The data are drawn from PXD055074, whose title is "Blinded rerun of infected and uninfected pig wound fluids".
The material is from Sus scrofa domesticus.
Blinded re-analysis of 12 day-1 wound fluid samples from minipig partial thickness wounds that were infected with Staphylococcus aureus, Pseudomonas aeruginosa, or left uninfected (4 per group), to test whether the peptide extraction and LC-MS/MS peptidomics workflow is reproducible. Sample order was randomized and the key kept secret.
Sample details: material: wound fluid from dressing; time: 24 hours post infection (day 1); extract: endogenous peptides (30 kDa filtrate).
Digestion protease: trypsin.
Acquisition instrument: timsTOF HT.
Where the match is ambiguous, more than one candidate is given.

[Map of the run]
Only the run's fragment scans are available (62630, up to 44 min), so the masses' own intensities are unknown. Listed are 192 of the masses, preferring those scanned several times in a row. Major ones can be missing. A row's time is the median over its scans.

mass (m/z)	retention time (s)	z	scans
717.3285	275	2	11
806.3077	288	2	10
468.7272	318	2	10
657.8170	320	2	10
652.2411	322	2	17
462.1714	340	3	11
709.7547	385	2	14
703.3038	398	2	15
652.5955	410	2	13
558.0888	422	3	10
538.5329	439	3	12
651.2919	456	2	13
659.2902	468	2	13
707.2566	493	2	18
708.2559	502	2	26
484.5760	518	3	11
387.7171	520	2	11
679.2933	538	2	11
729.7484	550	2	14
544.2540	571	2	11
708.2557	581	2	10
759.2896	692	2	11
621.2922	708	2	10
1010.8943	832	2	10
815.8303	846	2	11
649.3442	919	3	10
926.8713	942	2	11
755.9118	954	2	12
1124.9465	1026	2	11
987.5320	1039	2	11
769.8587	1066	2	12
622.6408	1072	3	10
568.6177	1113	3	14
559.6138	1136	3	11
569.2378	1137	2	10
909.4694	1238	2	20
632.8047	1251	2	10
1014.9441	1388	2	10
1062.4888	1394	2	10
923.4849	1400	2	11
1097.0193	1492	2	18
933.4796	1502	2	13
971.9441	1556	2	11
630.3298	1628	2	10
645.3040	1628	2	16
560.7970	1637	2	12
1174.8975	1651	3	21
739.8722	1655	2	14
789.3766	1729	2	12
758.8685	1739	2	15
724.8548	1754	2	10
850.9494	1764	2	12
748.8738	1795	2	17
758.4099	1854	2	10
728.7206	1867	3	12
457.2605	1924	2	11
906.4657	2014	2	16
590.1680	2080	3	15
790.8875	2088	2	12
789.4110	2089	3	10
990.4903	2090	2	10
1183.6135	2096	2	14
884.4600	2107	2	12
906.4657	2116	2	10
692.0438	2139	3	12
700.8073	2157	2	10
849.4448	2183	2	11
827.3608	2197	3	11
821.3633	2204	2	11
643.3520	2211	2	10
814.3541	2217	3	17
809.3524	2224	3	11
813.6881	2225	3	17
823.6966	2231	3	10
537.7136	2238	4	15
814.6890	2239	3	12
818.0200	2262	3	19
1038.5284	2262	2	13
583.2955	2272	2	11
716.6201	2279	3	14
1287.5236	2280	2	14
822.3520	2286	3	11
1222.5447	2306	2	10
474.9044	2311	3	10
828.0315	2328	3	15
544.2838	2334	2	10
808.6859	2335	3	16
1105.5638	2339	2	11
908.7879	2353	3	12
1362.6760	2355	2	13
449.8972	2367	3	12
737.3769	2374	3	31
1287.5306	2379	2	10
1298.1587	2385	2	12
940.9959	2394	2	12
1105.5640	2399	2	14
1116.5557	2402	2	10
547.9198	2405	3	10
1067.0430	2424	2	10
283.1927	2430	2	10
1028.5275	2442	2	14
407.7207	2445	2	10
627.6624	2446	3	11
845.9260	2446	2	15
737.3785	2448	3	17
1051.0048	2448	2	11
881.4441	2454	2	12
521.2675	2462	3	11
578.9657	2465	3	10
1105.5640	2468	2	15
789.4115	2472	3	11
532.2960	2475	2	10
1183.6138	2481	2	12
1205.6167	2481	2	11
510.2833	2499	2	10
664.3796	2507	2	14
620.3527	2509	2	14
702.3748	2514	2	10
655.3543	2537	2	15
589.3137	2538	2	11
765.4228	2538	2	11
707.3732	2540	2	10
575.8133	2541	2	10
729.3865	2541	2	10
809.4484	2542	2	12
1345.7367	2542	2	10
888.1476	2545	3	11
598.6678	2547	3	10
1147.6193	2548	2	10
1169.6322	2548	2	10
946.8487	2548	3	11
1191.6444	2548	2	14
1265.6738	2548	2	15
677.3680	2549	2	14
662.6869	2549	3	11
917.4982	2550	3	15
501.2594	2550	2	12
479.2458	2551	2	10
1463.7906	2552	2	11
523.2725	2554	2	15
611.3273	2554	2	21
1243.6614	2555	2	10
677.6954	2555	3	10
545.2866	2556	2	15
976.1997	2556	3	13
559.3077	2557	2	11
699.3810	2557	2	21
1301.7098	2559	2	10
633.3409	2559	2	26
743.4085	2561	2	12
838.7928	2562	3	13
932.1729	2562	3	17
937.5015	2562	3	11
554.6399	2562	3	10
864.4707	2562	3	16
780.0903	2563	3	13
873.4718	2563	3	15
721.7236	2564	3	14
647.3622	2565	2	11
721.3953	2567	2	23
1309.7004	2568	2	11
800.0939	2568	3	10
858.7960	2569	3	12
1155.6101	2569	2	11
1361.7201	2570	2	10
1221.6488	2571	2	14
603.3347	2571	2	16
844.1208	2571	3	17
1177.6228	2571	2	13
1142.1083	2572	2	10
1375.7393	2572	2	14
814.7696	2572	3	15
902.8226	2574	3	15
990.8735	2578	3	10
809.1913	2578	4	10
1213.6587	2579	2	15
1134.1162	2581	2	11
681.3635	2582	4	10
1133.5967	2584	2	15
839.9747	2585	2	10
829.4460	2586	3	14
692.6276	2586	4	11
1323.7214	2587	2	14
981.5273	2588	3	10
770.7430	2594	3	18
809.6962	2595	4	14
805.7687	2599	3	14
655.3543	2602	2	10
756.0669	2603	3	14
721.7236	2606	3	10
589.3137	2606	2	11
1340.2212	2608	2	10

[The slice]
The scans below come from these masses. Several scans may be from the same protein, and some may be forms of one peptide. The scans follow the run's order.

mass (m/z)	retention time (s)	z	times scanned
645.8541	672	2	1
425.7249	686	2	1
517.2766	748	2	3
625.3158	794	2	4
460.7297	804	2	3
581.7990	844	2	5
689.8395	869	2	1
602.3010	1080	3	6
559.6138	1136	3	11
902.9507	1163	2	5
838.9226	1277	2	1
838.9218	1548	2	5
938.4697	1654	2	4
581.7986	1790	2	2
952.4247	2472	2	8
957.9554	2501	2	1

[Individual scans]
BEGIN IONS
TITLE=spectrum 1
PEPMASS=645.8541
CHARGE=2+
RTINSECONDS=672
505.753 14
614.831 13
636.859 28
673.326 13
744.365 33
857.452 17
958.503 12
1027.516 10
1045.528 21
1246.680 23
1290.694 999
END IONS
Annotation: 636.859 = precursor-18^2, 673.326 = b(6), 744.365 = b(7), 857.452 = b(8), 958.503 = b(9), 1027.516 = b(10)-18, 1045.528 = b(10)
Proposed sequence: TRTAQDALTSVK
ID confidence: probable, 90%
Source protein: Apolipoprotein C-III (APOC3, P27917)

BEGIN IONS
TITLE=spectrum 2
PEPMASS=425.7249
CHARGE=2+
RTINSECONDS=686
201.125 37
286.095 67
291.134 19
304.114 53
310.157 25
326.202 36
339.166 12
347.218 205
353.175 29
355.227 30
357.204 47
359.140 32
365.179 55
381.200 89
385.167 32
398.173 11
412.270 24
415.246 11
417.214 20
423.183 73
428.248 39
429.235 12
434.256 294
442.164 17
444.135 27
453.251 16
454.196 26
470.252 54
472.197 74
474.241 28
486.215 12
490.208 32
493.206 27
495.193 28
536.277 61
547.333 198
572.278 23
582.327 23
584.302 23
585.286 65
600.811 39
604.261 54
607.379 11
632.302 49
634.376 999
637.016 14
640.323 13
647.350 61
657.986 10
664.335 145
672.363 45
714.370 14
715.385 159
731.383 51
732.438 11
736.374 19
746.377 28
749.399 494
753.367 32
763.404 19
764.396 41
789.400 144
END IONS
Annotation: 201.125 = int. SI, 304.114 = b(3), 417.214 = precursor-17^2, 434.256 = y(4), 486.215 = b(5)-18, 634.376 = y(6), 731.383 = y(7)-18, 749.399 = y(7)
Proposed sequence: TDSISSLK
ID confidence: probable, 85%
Other possibilities: other - unlikely, 15%
Source protein: Apolipoprotein C-III (APOC3, P27917)

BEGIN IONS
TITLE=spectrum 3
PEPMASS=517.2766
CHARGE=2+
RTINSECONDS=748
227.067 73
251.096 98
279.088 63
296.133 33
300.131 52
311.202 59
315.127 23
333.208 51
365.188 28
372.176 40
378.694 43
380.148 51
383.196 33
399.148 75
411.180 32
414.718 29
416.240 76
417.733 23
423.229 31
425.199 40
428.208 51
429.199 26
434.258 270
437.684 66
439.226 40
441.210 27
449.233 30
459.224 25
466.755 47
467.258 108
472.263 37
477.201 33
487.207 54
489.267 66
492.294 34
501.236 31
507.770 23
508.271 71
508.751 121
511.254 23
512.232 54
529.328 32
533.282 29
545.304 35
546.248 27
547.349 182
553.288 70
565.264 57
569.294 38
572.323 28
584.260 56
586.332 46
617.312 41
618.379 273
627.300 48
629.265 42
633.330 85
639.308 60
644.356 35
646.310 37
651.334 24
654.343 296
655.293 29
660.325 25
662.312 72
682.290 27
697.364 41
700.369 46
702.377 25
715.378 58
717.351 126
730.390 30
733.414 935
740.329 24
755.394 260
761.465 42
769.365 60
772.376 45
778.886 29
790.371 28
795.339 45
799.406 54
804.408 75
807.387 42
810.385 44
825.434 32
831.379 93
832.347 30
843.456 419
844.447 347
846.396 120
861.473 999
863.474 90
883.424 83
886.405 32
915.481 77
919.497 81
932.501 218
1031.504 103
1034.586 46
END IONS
Annotation: 315.127 = int. AQD, 333.208 = y(3), 399.148 = b(4)-17, 434.258 = y(4), 466.755 = y(9)^2, 487.207 = b(5), 508.271 = precursor-18^2, 529.328 = y(5)-18, 547.349 = y(5), 618.379 = y(6), 733.414 = y(7), 843.456 = y(8)-18, 844.447 = y(8)-17, 861.473 = y(8), 915.481 = y(9)-17, 932.501 = y(9)
Proposed sequence: TAQDALTSVK
ID confidence: confident, 99%
Source protein: Apolipoprotein C-III (APOC3, P27917)

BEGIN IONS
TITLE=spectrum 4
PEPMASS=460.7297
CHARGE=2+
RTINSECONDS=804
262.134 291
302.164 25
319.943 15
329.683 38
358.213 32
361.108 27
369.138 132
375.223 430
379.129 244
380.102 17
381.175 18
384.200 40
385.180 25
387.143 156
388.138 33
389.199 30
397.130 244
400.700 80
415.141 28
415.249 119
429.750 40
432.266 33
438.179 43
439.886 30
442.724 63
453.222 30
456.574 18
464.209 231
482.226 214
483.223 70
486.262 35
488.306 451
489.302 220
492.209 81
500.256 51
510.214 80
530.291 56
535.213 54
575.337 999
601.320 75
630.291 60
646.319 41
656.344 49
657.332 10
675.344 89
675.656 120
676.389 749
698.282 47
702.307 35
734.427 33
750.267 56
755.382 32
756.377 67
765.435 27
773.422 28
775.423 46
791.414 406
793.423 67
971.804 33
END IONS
Annotation: 375.223 = y(3), 415.141 = b(4)-18, 488.306 = y(4), 575.337 = y(5), 676.389 = y(6), 791.414 = y(7)
Proposed sequence: EDTSLLDK
ID confidence: confident, 99%
Source protein: Apolipoprotein C-III (APOC3, P27917)

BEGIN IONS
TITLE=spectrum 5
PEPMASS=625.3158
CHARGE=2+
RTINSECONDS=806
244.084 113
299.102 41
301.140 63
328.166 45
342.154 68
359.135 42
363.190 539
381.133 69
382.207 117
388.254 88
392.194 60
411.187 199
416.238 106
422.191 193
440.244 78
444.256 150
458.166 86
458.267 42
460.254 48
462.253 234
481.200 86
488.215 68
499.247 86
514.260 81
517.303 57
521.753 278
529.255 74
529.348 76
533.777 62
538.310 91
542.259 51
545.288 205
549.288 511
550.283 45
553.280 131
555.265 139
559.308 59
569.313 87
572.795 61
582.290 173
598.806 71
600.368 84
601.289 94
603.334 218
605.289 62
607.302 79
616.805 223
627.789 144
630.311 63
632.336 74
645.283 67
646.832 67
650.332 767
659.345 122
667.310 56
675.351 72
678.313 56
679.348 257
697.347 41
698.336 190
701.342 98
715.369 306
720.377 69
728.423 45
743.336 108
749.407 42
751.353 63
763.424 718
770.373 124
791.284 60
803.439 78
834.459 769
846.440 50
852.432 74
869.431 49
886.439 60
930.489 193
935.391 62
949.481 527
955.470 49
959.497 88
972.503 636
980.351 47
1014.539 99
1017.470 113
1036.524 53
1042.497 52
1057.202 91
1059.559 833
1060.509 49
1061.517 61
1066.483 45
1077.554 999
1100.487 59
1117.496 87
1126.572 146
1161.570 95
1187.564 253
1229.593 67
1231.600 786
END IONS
Against scan 3, this peptide measures about 216.08 Da heavier. Shifted by that mass: scan 3's y(3) to 549.288 (y(5) here), y(4) to 650.332 (y(6) here), y(5) to 763.424 (y(7) here), y(6) to 834.459 (y(8) here), y(7) to 949.481 (y(9) here).
Annotation: 363.190 = y(3), 382.207 = y(7)^2, 462.253 = y(4), 549.288 = y(5), 572.795 = b(11)^2, 582.290 = b(6)-18, 616.805 = precursor-17^2, 632.336 = y(6)-18, 650.332 = y(6), 701.342 = b(7), 763.424 = y(7), 770.373 = b(8)-18, 834.459 = y(8), 869.431 = b(9)-18, 949.481 = y(9), 1060.509 = y(10)-17, 1061.517 = y(10)-17 isotope, 1077.554 = y(10), 1126.572 = b(11)-18
Proposed sequence: TAQDALTSVKES
ID confidence: confident, 99%
Source protein: Apolipoprotein C-III (APOC3, P27917)

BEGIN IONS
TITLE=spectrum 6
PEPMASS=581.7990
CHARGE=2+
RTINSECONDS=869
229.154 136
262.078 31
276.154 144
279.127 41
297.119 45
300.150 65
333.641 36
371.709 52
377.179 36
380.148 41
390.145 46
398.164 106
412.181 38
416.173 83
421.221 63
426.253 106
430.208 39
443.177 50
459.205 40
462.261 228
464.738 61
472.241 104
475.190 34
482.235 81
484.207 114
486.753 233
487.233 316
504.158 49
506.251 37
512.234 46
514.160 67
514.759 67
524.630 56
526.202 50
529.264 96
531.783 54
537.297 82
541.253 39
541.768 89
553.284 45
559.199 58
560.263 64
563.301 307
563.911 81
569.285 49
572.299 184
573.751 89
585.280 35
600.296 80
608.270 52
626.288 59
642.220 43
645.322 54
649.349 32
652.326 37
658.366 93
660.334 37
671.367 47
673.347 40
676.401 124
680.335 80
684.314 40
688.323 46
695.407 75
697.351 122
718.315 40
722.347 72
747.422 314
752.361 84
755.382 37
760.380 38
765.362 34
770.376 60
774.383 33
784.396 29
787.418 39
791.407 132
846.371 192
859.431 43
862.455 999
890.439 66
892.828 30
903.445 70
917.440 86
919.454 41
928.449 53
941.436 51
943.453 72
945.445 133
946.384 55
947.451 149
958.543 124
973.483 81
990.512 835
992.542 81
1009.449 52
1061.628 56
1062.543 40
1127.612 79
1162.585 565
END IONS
Compared with scan 5, this peptide measures about 87.03 Da lighter. Shifted by that mass: scan 5's y(3) to 276.154 (y(2) here), y(5) to 462.261 (y(4) here), y(6) to 563.301 (y(5) here), y(7) to 676.401 (y(6) here), y(8) to 747.422 (y(7) here).
Annotation: 276.154 = y(2), 398.164 = b(4)-18, 416.173 = b(4), 462.261 = y(4), 486.753 = y(9)-18^2, 563.301 = y(5), 572.299 = a(6), 600.296 = b(6), 658.366 = y(6)-18, 676.401 = y(6), 684.314 = b(7)-17, 747.422 = y(7), 770.376 = b(8)-18, 862.455 = y(8), 973.483 = y(9)-17, 990.512 = y(9), 1162.585 = precursor
Proposed sequence: TAQDALTSVKE
ID confidence: confident, 99%
Source protein: Apolipoprotein C-III (APOC3, P27917)

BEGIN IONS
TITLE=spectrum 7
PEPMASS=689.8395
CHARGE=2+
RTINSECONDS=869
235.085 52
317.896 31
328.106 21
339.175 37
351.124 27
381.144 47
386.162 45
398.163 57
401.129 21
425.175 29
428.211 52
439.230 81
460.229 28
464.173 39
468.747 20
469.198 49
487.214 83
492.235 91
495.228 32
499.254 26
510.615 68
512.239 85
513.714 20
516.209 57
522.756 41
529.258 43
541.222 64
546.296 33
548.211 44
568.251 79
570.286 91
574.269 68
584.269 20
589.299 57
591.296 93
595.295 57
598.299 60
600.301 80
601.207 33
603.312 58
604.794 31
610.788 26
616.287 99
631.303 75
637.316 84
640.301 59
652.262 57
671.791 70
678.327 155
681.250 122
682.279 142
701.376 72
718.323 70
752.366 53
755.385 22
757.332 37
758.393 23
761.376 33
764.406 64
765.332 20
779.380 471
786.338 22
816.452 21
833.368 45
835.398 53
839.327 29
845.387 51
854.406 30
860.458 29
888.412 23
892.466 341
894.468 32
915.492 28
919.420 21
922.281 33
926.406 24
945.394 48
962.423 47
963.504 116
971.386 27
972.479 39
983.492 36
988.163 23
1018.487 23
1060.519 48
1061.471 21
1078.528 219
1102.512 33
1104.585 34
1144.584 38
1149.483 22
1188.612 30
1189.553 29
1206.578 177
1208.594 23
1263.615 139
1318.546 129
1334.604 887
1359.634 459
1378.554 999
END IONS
Compared with scan 5, the neutral mass is about 129.05 Da heavier. Shifted by that mass: that scan's y(3) to 492.235 (y(4) here), y(4) to 591.296 (y(5) here), y(5) to 678.327 (y(6) here), y(6) to 779.380 (y(7) here), y(7) to 892.466 (y(8) here).
Annotation: 398.163 = b(4)-18, 469.198 = b(5)-18, 487.214 = b(5), 492.235 = y(4), 574.269 = y(5)-17, 591.296 = y(5), 600.301 = b(6), 678.327 = y(6), 761.376 = y(7)-18, 779.380 = y(7), 892.466 = y(8), 963.504 = y(9), 1060.519 = y(10)-18, 1078.528 = y(10), 1144.584 = b(11), 1189.553 = y(11)-17, 1206.578 = y(11)
Proposed sequence: TAQDALTSVKESE
ID confidence: confident, 99%
Source protein: Apolipoprotein C-III (APOC3, P27917)

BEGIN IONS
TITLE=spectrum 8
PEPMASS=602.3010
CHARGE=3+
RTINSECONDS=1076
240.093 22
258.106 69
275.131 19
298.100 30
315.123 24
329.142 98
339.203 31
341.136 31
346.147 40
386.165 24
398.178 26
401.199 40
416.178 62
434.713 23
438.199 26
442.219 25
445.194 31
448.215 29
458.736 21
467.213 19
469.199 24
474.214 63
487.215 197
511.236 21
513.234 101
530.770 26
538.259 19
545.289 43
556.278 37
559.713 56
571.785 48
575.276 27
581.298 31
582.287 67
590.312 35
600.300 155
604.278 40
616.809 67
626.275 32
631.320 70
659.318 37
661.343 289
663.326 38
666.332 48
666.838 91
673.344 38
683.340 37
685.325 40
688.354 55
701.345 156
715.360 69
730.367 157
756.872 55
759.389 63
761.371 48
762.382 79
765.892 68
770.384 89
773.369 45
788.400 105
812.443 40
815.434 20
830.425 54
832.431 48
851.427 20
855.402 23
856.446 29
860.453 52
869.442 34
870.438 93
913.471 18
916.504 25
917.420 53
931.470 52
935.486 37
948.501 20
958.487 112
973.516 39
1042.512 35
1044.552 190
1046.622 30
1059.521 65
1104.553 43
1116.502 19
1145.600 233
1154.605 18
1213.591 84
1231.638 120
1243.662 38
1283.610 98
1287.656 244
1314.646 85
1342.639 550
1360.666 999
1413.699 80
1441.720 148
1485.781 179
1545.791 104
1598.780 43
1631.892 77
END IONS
Compared with scan 7, this peptide measures about 426.22 Da heavier. Recurring here: that scan's b(5) and b(6). Moved by the same mass: that scan's y(6) to 1104.553 (y(10) here).
Annotation: 258.106 = y(2)-17, 275.131 = y(2), 329.142 = y(3)-17, 386.165 = int. AQDA, 416.178 = b(4), 445.194 = int. ESEV, 469.199 = b(5)-18, 487.215 = b(5), 556.278 = y(5)-18, 582.287 = b(6)-18, 600.300 = b(6), 683.340 = b(7)-18, 701.345 = b(7), 730.367 = b(14)^2, 756.872 = b(15)-18^2, 765.892 = b(15)^2, 869.442 = b(9)-18, 1104.553 = y(10), 1213.591 = b(12)-18, 1342.639 = b(13)-18, 1360.666 = b(13), 1441.720 = b(14)-18
Proposed sequence: TAQDALTSVKESEVAQQ
ID confidence: confident, 99%
Source protein: Apolipoprotein C-III (APOC3, P27917)

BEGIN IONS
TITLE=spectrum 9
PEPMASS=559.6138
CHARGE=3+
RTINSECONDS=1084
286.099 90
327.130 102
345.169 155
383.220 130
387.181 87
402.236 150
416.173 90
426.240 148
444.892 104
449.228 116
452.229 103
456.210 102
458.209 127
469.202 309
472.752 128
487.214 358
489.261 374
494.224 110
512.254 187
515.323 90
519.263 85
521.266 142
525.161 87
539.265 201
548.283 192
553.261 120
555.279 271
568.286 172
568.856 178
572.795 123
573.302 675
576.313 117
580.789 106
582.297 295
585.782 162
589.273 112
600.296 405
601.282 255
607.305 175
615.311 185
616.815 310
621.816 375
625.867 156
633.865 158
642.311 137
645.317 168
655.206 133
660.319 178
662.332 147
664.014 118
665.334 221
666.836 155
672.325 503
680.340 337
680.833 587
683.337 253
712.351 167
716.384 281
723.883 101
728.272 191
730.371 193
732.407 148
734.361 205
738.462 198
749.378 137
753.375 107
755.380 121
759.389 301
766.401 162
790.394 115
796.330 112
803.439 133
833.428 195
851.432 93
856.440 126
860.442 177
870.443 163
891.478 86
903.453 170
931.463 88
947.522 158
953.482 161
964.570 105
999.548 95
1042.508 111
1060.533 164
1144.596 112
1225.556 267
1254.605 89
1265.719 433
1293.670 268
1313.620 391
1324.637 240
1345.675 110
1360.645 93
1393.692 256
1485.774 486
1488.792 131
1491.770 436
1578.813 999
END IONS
Against scan 8, the neutral mass is about 128.06 Da lighter. Recurring here: that scan's b(4), b(5), b(6), b(13) and b(14)^2.
Annotation: 387.181 = y(7)-17^2, 416.173 = b(4), 469.202 = b(5)-18, 487.214 = b(5), 539.265 = y(10)^2, 572.795 = b(11)^2, 582.297 = b(6)-18, 600.296 = b(6), 607.305 = b(12)-18^2, 672.325 = b(13)-17^2, 680.340 = y(13)-17^2, 680.833 = b(13)^2, 683.337 = b(7)-18, 730.371 = b(14)^2, 790.394 = y(7), 1060.533 = y(10)-17, 1144.596 = b(11), 1360.645 = b(13)
Proposed sequence: TAQDALTSVKESEVAQ
ID confidence: likely, 75%
Other possibilities: other - unlikely, 25%
Source protein: Apolipoprotein C-III (APOC3, P27917), if the peptide is right

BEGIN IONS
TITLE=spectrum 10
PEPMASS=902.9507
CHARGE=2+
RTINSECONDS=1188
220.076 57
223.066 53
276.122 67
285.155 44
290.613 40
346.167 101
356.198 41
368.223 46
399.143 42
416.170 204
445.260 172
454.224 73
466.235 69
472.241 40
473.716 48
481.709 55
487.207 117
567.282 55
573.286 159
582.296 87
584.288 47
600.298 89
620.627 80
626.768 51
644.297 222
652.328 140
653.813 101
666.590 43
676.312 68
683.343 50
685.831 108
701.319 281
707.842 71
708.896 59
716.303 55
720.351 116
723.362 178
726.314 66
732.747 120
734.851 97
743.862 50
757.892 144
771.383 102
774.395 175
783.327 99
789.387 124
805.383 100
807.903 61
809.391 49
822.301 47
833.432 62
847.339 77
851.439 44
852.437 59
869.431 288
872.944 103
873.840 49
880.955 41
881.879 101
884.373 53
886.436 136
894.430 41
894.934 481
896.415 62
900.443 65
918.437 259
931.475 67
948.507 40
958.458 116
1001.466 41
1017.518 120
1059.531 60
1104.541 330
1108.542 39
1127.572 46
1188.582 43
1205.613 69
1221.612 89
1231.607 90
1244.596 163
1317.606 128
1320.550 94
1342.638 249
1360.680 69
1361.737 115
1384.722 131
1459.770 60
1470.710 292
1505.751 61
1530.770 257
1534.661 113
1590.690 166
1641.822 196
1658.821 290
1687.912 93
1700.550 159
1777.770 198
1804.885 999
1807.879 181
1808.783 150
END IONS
The same neutral mass as scan 8, in a different charge state, but 2 min later. The peaks in common include that scan's b(4), b(5), b(6), b(13) and y(10).
Annotation: 346.167 = y(3), 416.170 = b(4), 487.207 = b(5), 582.296 = b(6)-18, 600.298 = b(6), 644.297 = y(6)-17, 683.343 = b(7)-18, 743.862 = y(14)-18^2, 807.903 = y(15)-18^2, 852.437 = y(16)^2, 869.431 = b(9)-18, 894.430 = precursor-17^2, 900.443 = y(8)-18, 918.437 = y(8), 1017.518 = y(9), 1104.541 = y(10), 1127.572 = b(11)-17, 1188.582 = y(11)-17, 1205.613 = y(11), 1231.607 = b(12), 1342.638 = b(13)-18, 1360.680 = b(13), 1530.770 = b(15), 1641.822 = b(16)-17, 1658.821 = b(16), 1804.885 = precursor
Proposed sequence: TAQDALTSVKESEVAQQ
ID confidence: confident, 99%
Source protein: Apolipoprotein C-III (APOC3, P27917)

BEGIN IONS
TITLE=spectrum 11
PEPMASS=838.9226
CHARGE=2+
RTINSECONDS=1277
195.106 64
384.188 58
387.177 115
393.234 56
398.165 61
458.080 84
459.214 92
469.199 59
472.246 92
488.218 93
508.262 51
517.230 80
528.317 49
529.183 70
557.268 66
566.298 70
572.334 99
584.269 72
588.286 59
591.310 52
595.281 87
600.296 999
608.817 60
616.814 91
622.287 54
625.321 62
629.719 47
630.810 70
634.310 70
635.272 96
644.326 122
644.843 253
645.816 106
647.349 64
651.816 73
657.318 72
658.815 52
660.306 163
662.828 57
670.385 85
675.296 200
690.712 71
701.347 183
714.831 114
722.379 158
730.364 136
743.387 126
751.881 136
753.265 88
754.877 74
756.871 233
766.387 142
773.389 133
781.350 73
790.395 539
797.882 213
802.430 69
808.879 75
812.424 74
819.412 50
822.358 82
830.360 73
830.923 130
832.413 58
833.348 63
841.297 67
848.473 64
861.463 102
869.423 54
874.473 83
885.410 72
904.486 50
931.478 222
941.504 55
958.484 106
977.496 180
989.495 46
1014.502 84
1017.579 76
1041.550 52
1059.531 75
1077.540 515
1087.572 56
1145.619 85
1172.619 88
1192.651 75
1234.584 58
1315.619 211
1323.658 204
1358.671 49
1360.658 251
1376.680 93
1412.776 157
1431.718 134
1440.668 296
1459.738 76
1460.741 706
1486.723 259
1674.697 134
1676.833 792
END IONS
Compared with scan 8, this peptide measures about 128.05 Da lighter. Recurring here: that scan's b(6), b(7), b(13) and b(14)^2.
Annotation: 398.165 = b(4)-18, 469.199 = b(5)-18, 600.296 = b(6), 701.347 = b(7), 730.364 = b(14)^2, 756.871 = b(15)-18^2, 790.395 = y(7), 869.423 = b(9)-18, 958.484 = y(9)-18, 1059.531 = y(10)-18, 1077.540 = y(10), 1172.619 = y(11)-18, 1358.671 = y(13)-18, 1360.658 = b(13), 1376.680 = y(13), 1459.738 = b(14), 1486.723 = y(14)-18, 1676.833 = precursor
Proposed sequence: TAQDALTSVKESEVAQ
ID confidence: possible, 60%
Other possibilities: other - possible, 40%
Source protein: Apolipoprotein C-III (APOC3, P27917), if the peptide is right

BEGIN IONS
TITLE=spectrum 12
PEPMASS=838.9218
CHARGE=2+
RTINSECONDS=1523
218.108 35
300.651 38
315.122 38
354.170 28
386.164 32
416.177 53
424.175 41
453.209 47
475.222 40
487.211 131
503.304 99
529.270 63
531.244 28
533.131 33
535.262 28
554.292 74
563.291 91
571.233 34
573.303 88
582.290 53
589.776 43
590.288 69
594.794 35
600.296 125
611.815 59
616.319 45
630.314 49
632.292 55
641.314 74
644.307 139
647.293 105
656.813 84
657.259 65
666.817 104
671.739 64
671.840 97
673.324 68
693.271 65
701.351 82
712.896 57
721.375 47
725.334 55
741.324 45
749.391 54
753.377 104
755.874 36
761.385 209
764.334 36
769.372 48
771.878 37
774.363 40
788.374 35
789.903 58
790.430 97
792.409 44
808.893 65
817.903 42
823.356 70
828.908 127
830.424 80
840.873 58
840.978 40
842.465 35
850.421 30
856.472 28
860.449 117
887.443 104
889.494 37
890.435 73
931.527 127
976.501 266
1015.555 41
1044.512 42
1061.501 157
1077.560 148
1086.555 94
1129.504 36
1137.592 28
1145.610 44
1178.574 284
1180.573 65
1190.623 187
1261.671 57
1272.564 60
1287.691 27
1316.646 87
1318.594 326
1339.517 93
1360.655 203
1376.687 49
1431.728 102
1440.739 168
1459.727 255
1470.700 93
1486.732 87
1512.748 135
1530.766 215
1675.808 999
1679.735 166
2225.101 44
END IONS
Against scan 8, the neutral mass is about 128.05 Da lighter. Recurring here: scan 8's b(4), b(5), b(6), b(7) and b(13). Moved by the same mass: that scan's y(10) to 976.501 (y(9) here).
Annotation: 386.164 = int. AQDA, 416.177 = b(4), 487.211 = b(5), 582.290 = b(6)-18, 600.296 = b(6), 616.319 = b(12)^2, 671.840 = b(13)-18^2, 701.351 = b(7), 721.375 = b(14)-18^2, 788.374 = b(8), 887.443 = b(9), 976.501 = y(9), 1015.555 = b(10), 1077.560 = y(10), 1190.623 = y(11), 1261.671 = y(12), 1360.655 = b(13), 1376.687 = y(13), 1431.728 = a(14), 1459.727 = b(14), 1486.732 = y(14)-18, 1512.748 = b(15)-18, 1530.766 = b(15)
Proposed sequence: TAQDALTSVKESEVAQ
ID confidence: confident, 99%
Source protein: Apolipoprotein C-III (APOC3, P27917)

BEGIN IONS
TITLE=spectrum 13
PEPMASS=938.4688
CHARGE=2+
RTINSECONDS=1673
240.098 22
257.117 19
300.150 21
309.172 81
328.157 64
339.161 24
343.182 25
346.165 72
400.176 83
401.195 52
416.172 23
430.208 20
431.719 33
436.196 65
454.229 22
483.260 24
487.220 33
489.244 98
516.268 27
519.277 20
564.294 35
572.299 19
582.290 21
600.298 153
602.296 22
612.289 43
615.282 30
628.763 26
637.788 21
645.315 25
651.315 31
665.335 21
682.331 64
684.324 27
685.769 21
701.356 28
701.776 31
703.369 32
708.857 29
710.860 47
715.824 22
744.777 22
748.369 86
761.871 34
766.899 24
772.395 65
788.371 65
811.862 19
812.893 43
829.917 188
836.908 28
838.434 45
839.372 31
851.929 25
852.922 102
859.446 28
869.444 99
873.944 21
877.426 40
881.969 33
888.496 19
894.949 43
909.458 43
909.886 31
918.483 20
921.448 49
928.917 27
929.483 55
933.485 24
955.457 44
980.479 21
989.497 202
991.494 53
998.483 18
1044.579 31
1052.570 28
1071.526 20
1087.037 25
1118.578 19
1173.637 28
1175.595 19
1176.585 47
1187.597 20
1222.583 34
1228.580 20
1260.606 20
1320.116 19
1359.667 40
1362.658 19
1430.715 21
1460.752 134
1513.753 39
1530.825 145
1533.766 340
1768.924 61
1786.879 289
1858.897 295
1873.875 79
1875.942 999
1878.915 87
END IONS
Against scan 10, this peptide measures about 71.04 Da heavier. The peaks in common include that scan's b(4) and b(6). Moved by the same mass: scan 10's y(10) to 1175.595 (y(11) here).
Annotation: 400.176 = y(4)-17, 416.172 = b(4), 487.220 = b(5), 516.268 = y(5), 572.299 = a(6), 582.290 = b(6)-18, 600.298 = b(6), 645.315 = y(6), 684.324 = b(7)-17, 701.356 = b(7), 788.371 = b(8), 829.917 = b(16)^2, 869.444 = b(9)-18, 989.497 = y(9), 1071.526 = y(10)-17, 1175.595 = y(11), 1460.752 = y(14), 1513.753 = b(15)-17, 1786.879 = b(17)
Proposed sequence: TAQDALTSVKESEVAQQA
ID confidence: confident, 99%
Source protein: Apolipoprotein C-III (APOC3, P27917)

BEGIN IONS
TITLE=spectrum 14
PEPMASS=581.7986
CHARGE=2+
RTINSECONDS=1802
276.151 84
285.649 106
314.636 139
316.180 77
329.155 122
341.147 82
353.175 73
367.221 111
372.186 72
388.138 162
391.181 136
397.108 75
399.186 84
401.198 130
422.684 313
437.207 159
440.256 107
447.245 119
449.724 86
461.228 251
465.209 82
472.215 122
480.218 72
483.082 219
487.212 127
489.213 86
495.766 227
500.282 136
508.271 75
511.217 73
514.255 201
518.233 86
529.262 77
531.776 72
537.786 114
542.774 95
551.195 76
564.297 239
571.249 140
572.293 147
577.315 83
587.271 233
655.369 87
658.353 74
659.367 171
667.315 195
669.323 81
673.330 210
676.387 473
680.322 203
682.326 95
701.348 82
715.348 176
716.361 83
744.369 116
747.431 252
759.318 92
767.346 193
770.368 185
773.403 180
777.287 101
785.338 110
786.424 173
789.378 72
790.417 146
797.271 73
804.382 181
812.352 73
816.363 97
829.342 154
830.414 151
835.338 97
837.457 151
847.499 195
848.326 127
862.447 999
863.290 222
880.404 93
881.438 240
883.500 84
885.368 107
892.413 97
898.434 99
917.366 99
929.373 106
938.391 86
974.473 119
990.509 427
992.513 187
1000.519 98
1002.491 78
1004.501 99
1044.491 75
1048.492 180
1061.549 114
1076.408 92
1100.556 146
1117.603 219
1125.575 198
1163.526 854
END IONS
Same precursor as scan 6, but 16 min later. The peaks in common include that scan's y(2), y(6), y(7), y(8) and y(9).
Annotation: 276.151 = y(2), 487.212 = b(5), 495.766 = y(9)^2, 508.271 = b(10)^2, 659.367 = y(6)-17, 676.387 = y(6), 701.348 = b(7), 747.431 = y(7), 770.368 = b(8)-18, 862.447 = y(8), 990.509 = y(9), 1061.549 = y(10)
Proposed sequence: TAQDALTSVKE
ID confidence: confident, 99%
Source protein: Apolipoprotein C-III (APOC3, P27917)

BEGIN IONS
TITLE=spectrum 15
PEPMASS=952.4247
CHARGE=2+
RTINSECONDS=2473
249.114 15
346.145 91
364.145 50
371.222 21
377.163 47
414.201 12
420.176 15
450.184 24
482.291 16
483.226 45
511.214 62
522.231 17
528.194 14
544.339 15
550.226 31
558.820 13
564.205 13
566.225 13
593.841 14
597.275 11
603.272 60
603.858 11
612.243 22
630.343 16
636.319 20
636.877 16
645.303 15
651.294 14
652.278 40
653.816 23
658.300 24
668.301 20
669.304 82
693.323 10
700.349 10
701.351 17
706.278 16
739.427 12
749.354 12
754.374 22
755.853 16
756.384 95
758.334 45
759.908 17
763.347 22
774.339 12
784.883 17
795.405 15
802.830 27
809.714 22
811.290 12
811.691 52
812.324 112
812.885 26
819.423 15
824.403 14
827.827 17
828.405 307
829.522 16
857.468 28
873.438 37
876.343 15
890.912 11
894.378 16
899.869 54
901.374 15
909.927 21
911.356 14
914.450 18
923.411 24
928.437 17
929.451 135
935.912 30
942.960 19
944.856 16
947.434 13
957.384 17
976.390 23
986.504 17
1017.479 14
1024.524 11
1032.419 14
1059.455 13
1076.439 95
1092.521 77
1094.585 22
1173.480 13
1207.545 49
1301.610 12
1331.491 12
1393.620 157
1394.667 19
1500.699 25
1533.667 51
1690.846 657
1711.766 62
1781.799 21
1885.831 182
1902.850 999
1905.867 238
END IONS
Annotation: 346.145 = b(3)-18, 364.145 = b(3), 377.163 = y(4), 483.226 = a(4), 511.214 = b(4), 550.226 = int. TDFW, 564.205 = int. DFWD, 566.225 = int. WDYT, 603.272 = y(6), 612.243 = int. FWDY, 651.294 = b(10)^2, 812.324 = b(6), 812.885 = b(13)^2, 828.405 = y(8), 890.912 = b(15)-18^2, 929.451 = y(9), 957.384 = b(7)-18, 1076.439 = b(8), 1092.521 = y(10), 1173.480 = b(9), 1207.545 = y(11), 1393.620 = y(12), 1711.766 = b(14), 1781.799 = b(15)-17
Proposed sequence: FTDFWDYTPKPEPSSS
ID confidence: confident, 99%
Source protein: Apolipoprotein C-III (APOC3, P27917)

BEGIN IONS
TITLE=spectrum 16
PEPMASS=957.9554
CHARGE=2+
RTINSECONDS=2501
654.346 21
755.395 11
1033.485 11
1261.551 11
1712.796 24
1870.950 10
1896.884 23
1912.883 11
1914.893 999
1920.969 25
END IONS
Annotation: 654.346 = y(6), 755.395 = y(7), 1033.485 = y(9), 1261.551 = b(10), 1712.796 = b(14), 1914.893 = precursor
Proposed sequence: GKFTDFWDYTPKPEPS
ID confidence: probable, 90%
Source protein: Apolipoprotein C-III (APOC3, P27917)

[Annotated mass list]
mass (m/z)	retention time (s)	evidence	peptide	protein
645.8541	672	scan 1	TRTAQDALTSVK	APOC3
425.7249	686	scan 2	TDSISSLK	APOC3
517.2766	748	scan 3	TAQDALTSVK	APOC3
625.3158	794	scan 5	TAQDALTSVKES	APOC3
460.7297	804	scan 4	EDTSLLDK	APOC3
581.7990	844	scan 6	TAQDALTSVKE	APOC3
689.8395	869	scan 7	TAQDALTSVKESE	APOC3
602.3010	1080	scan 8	TAQDALTSVKESEVAQQ	APOC3
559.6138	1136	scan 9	TAQDALTSVKESEVAQ (uncertain)	APOC3, if the peptide is right
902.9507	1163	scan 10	TAQDALTSVKESEVAQQ	APOC3
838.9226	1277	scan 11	TAQDALTSVKESEVAQ (uncertain)	APOC3, if the peptide is right
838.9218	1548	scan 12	TAQDALTSVKESEVAQ	APOC3
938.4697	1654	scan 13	TAQDALTSVKESEVAQQA	APOC3
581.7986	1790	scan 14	TAQDALTSVKE	APOC3
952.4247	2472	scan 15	FTDFWDYTPKPEPSSS	APOC3
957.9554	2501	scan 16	GKFTDFWDYTPKPEPS	APOC3

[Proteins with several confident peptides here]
- Scans 1, 2, 3, 4, 5, 6, 7, 8, 10, 12, 13, 14, 15 and 16: 12 peptides of Apolipoprotein C-III (APOC3, P27917). These scans cover residues 24-31, 40-59, 64-71 and 79-96 of its 96 residues. Scans 9 and 11 may belong here too.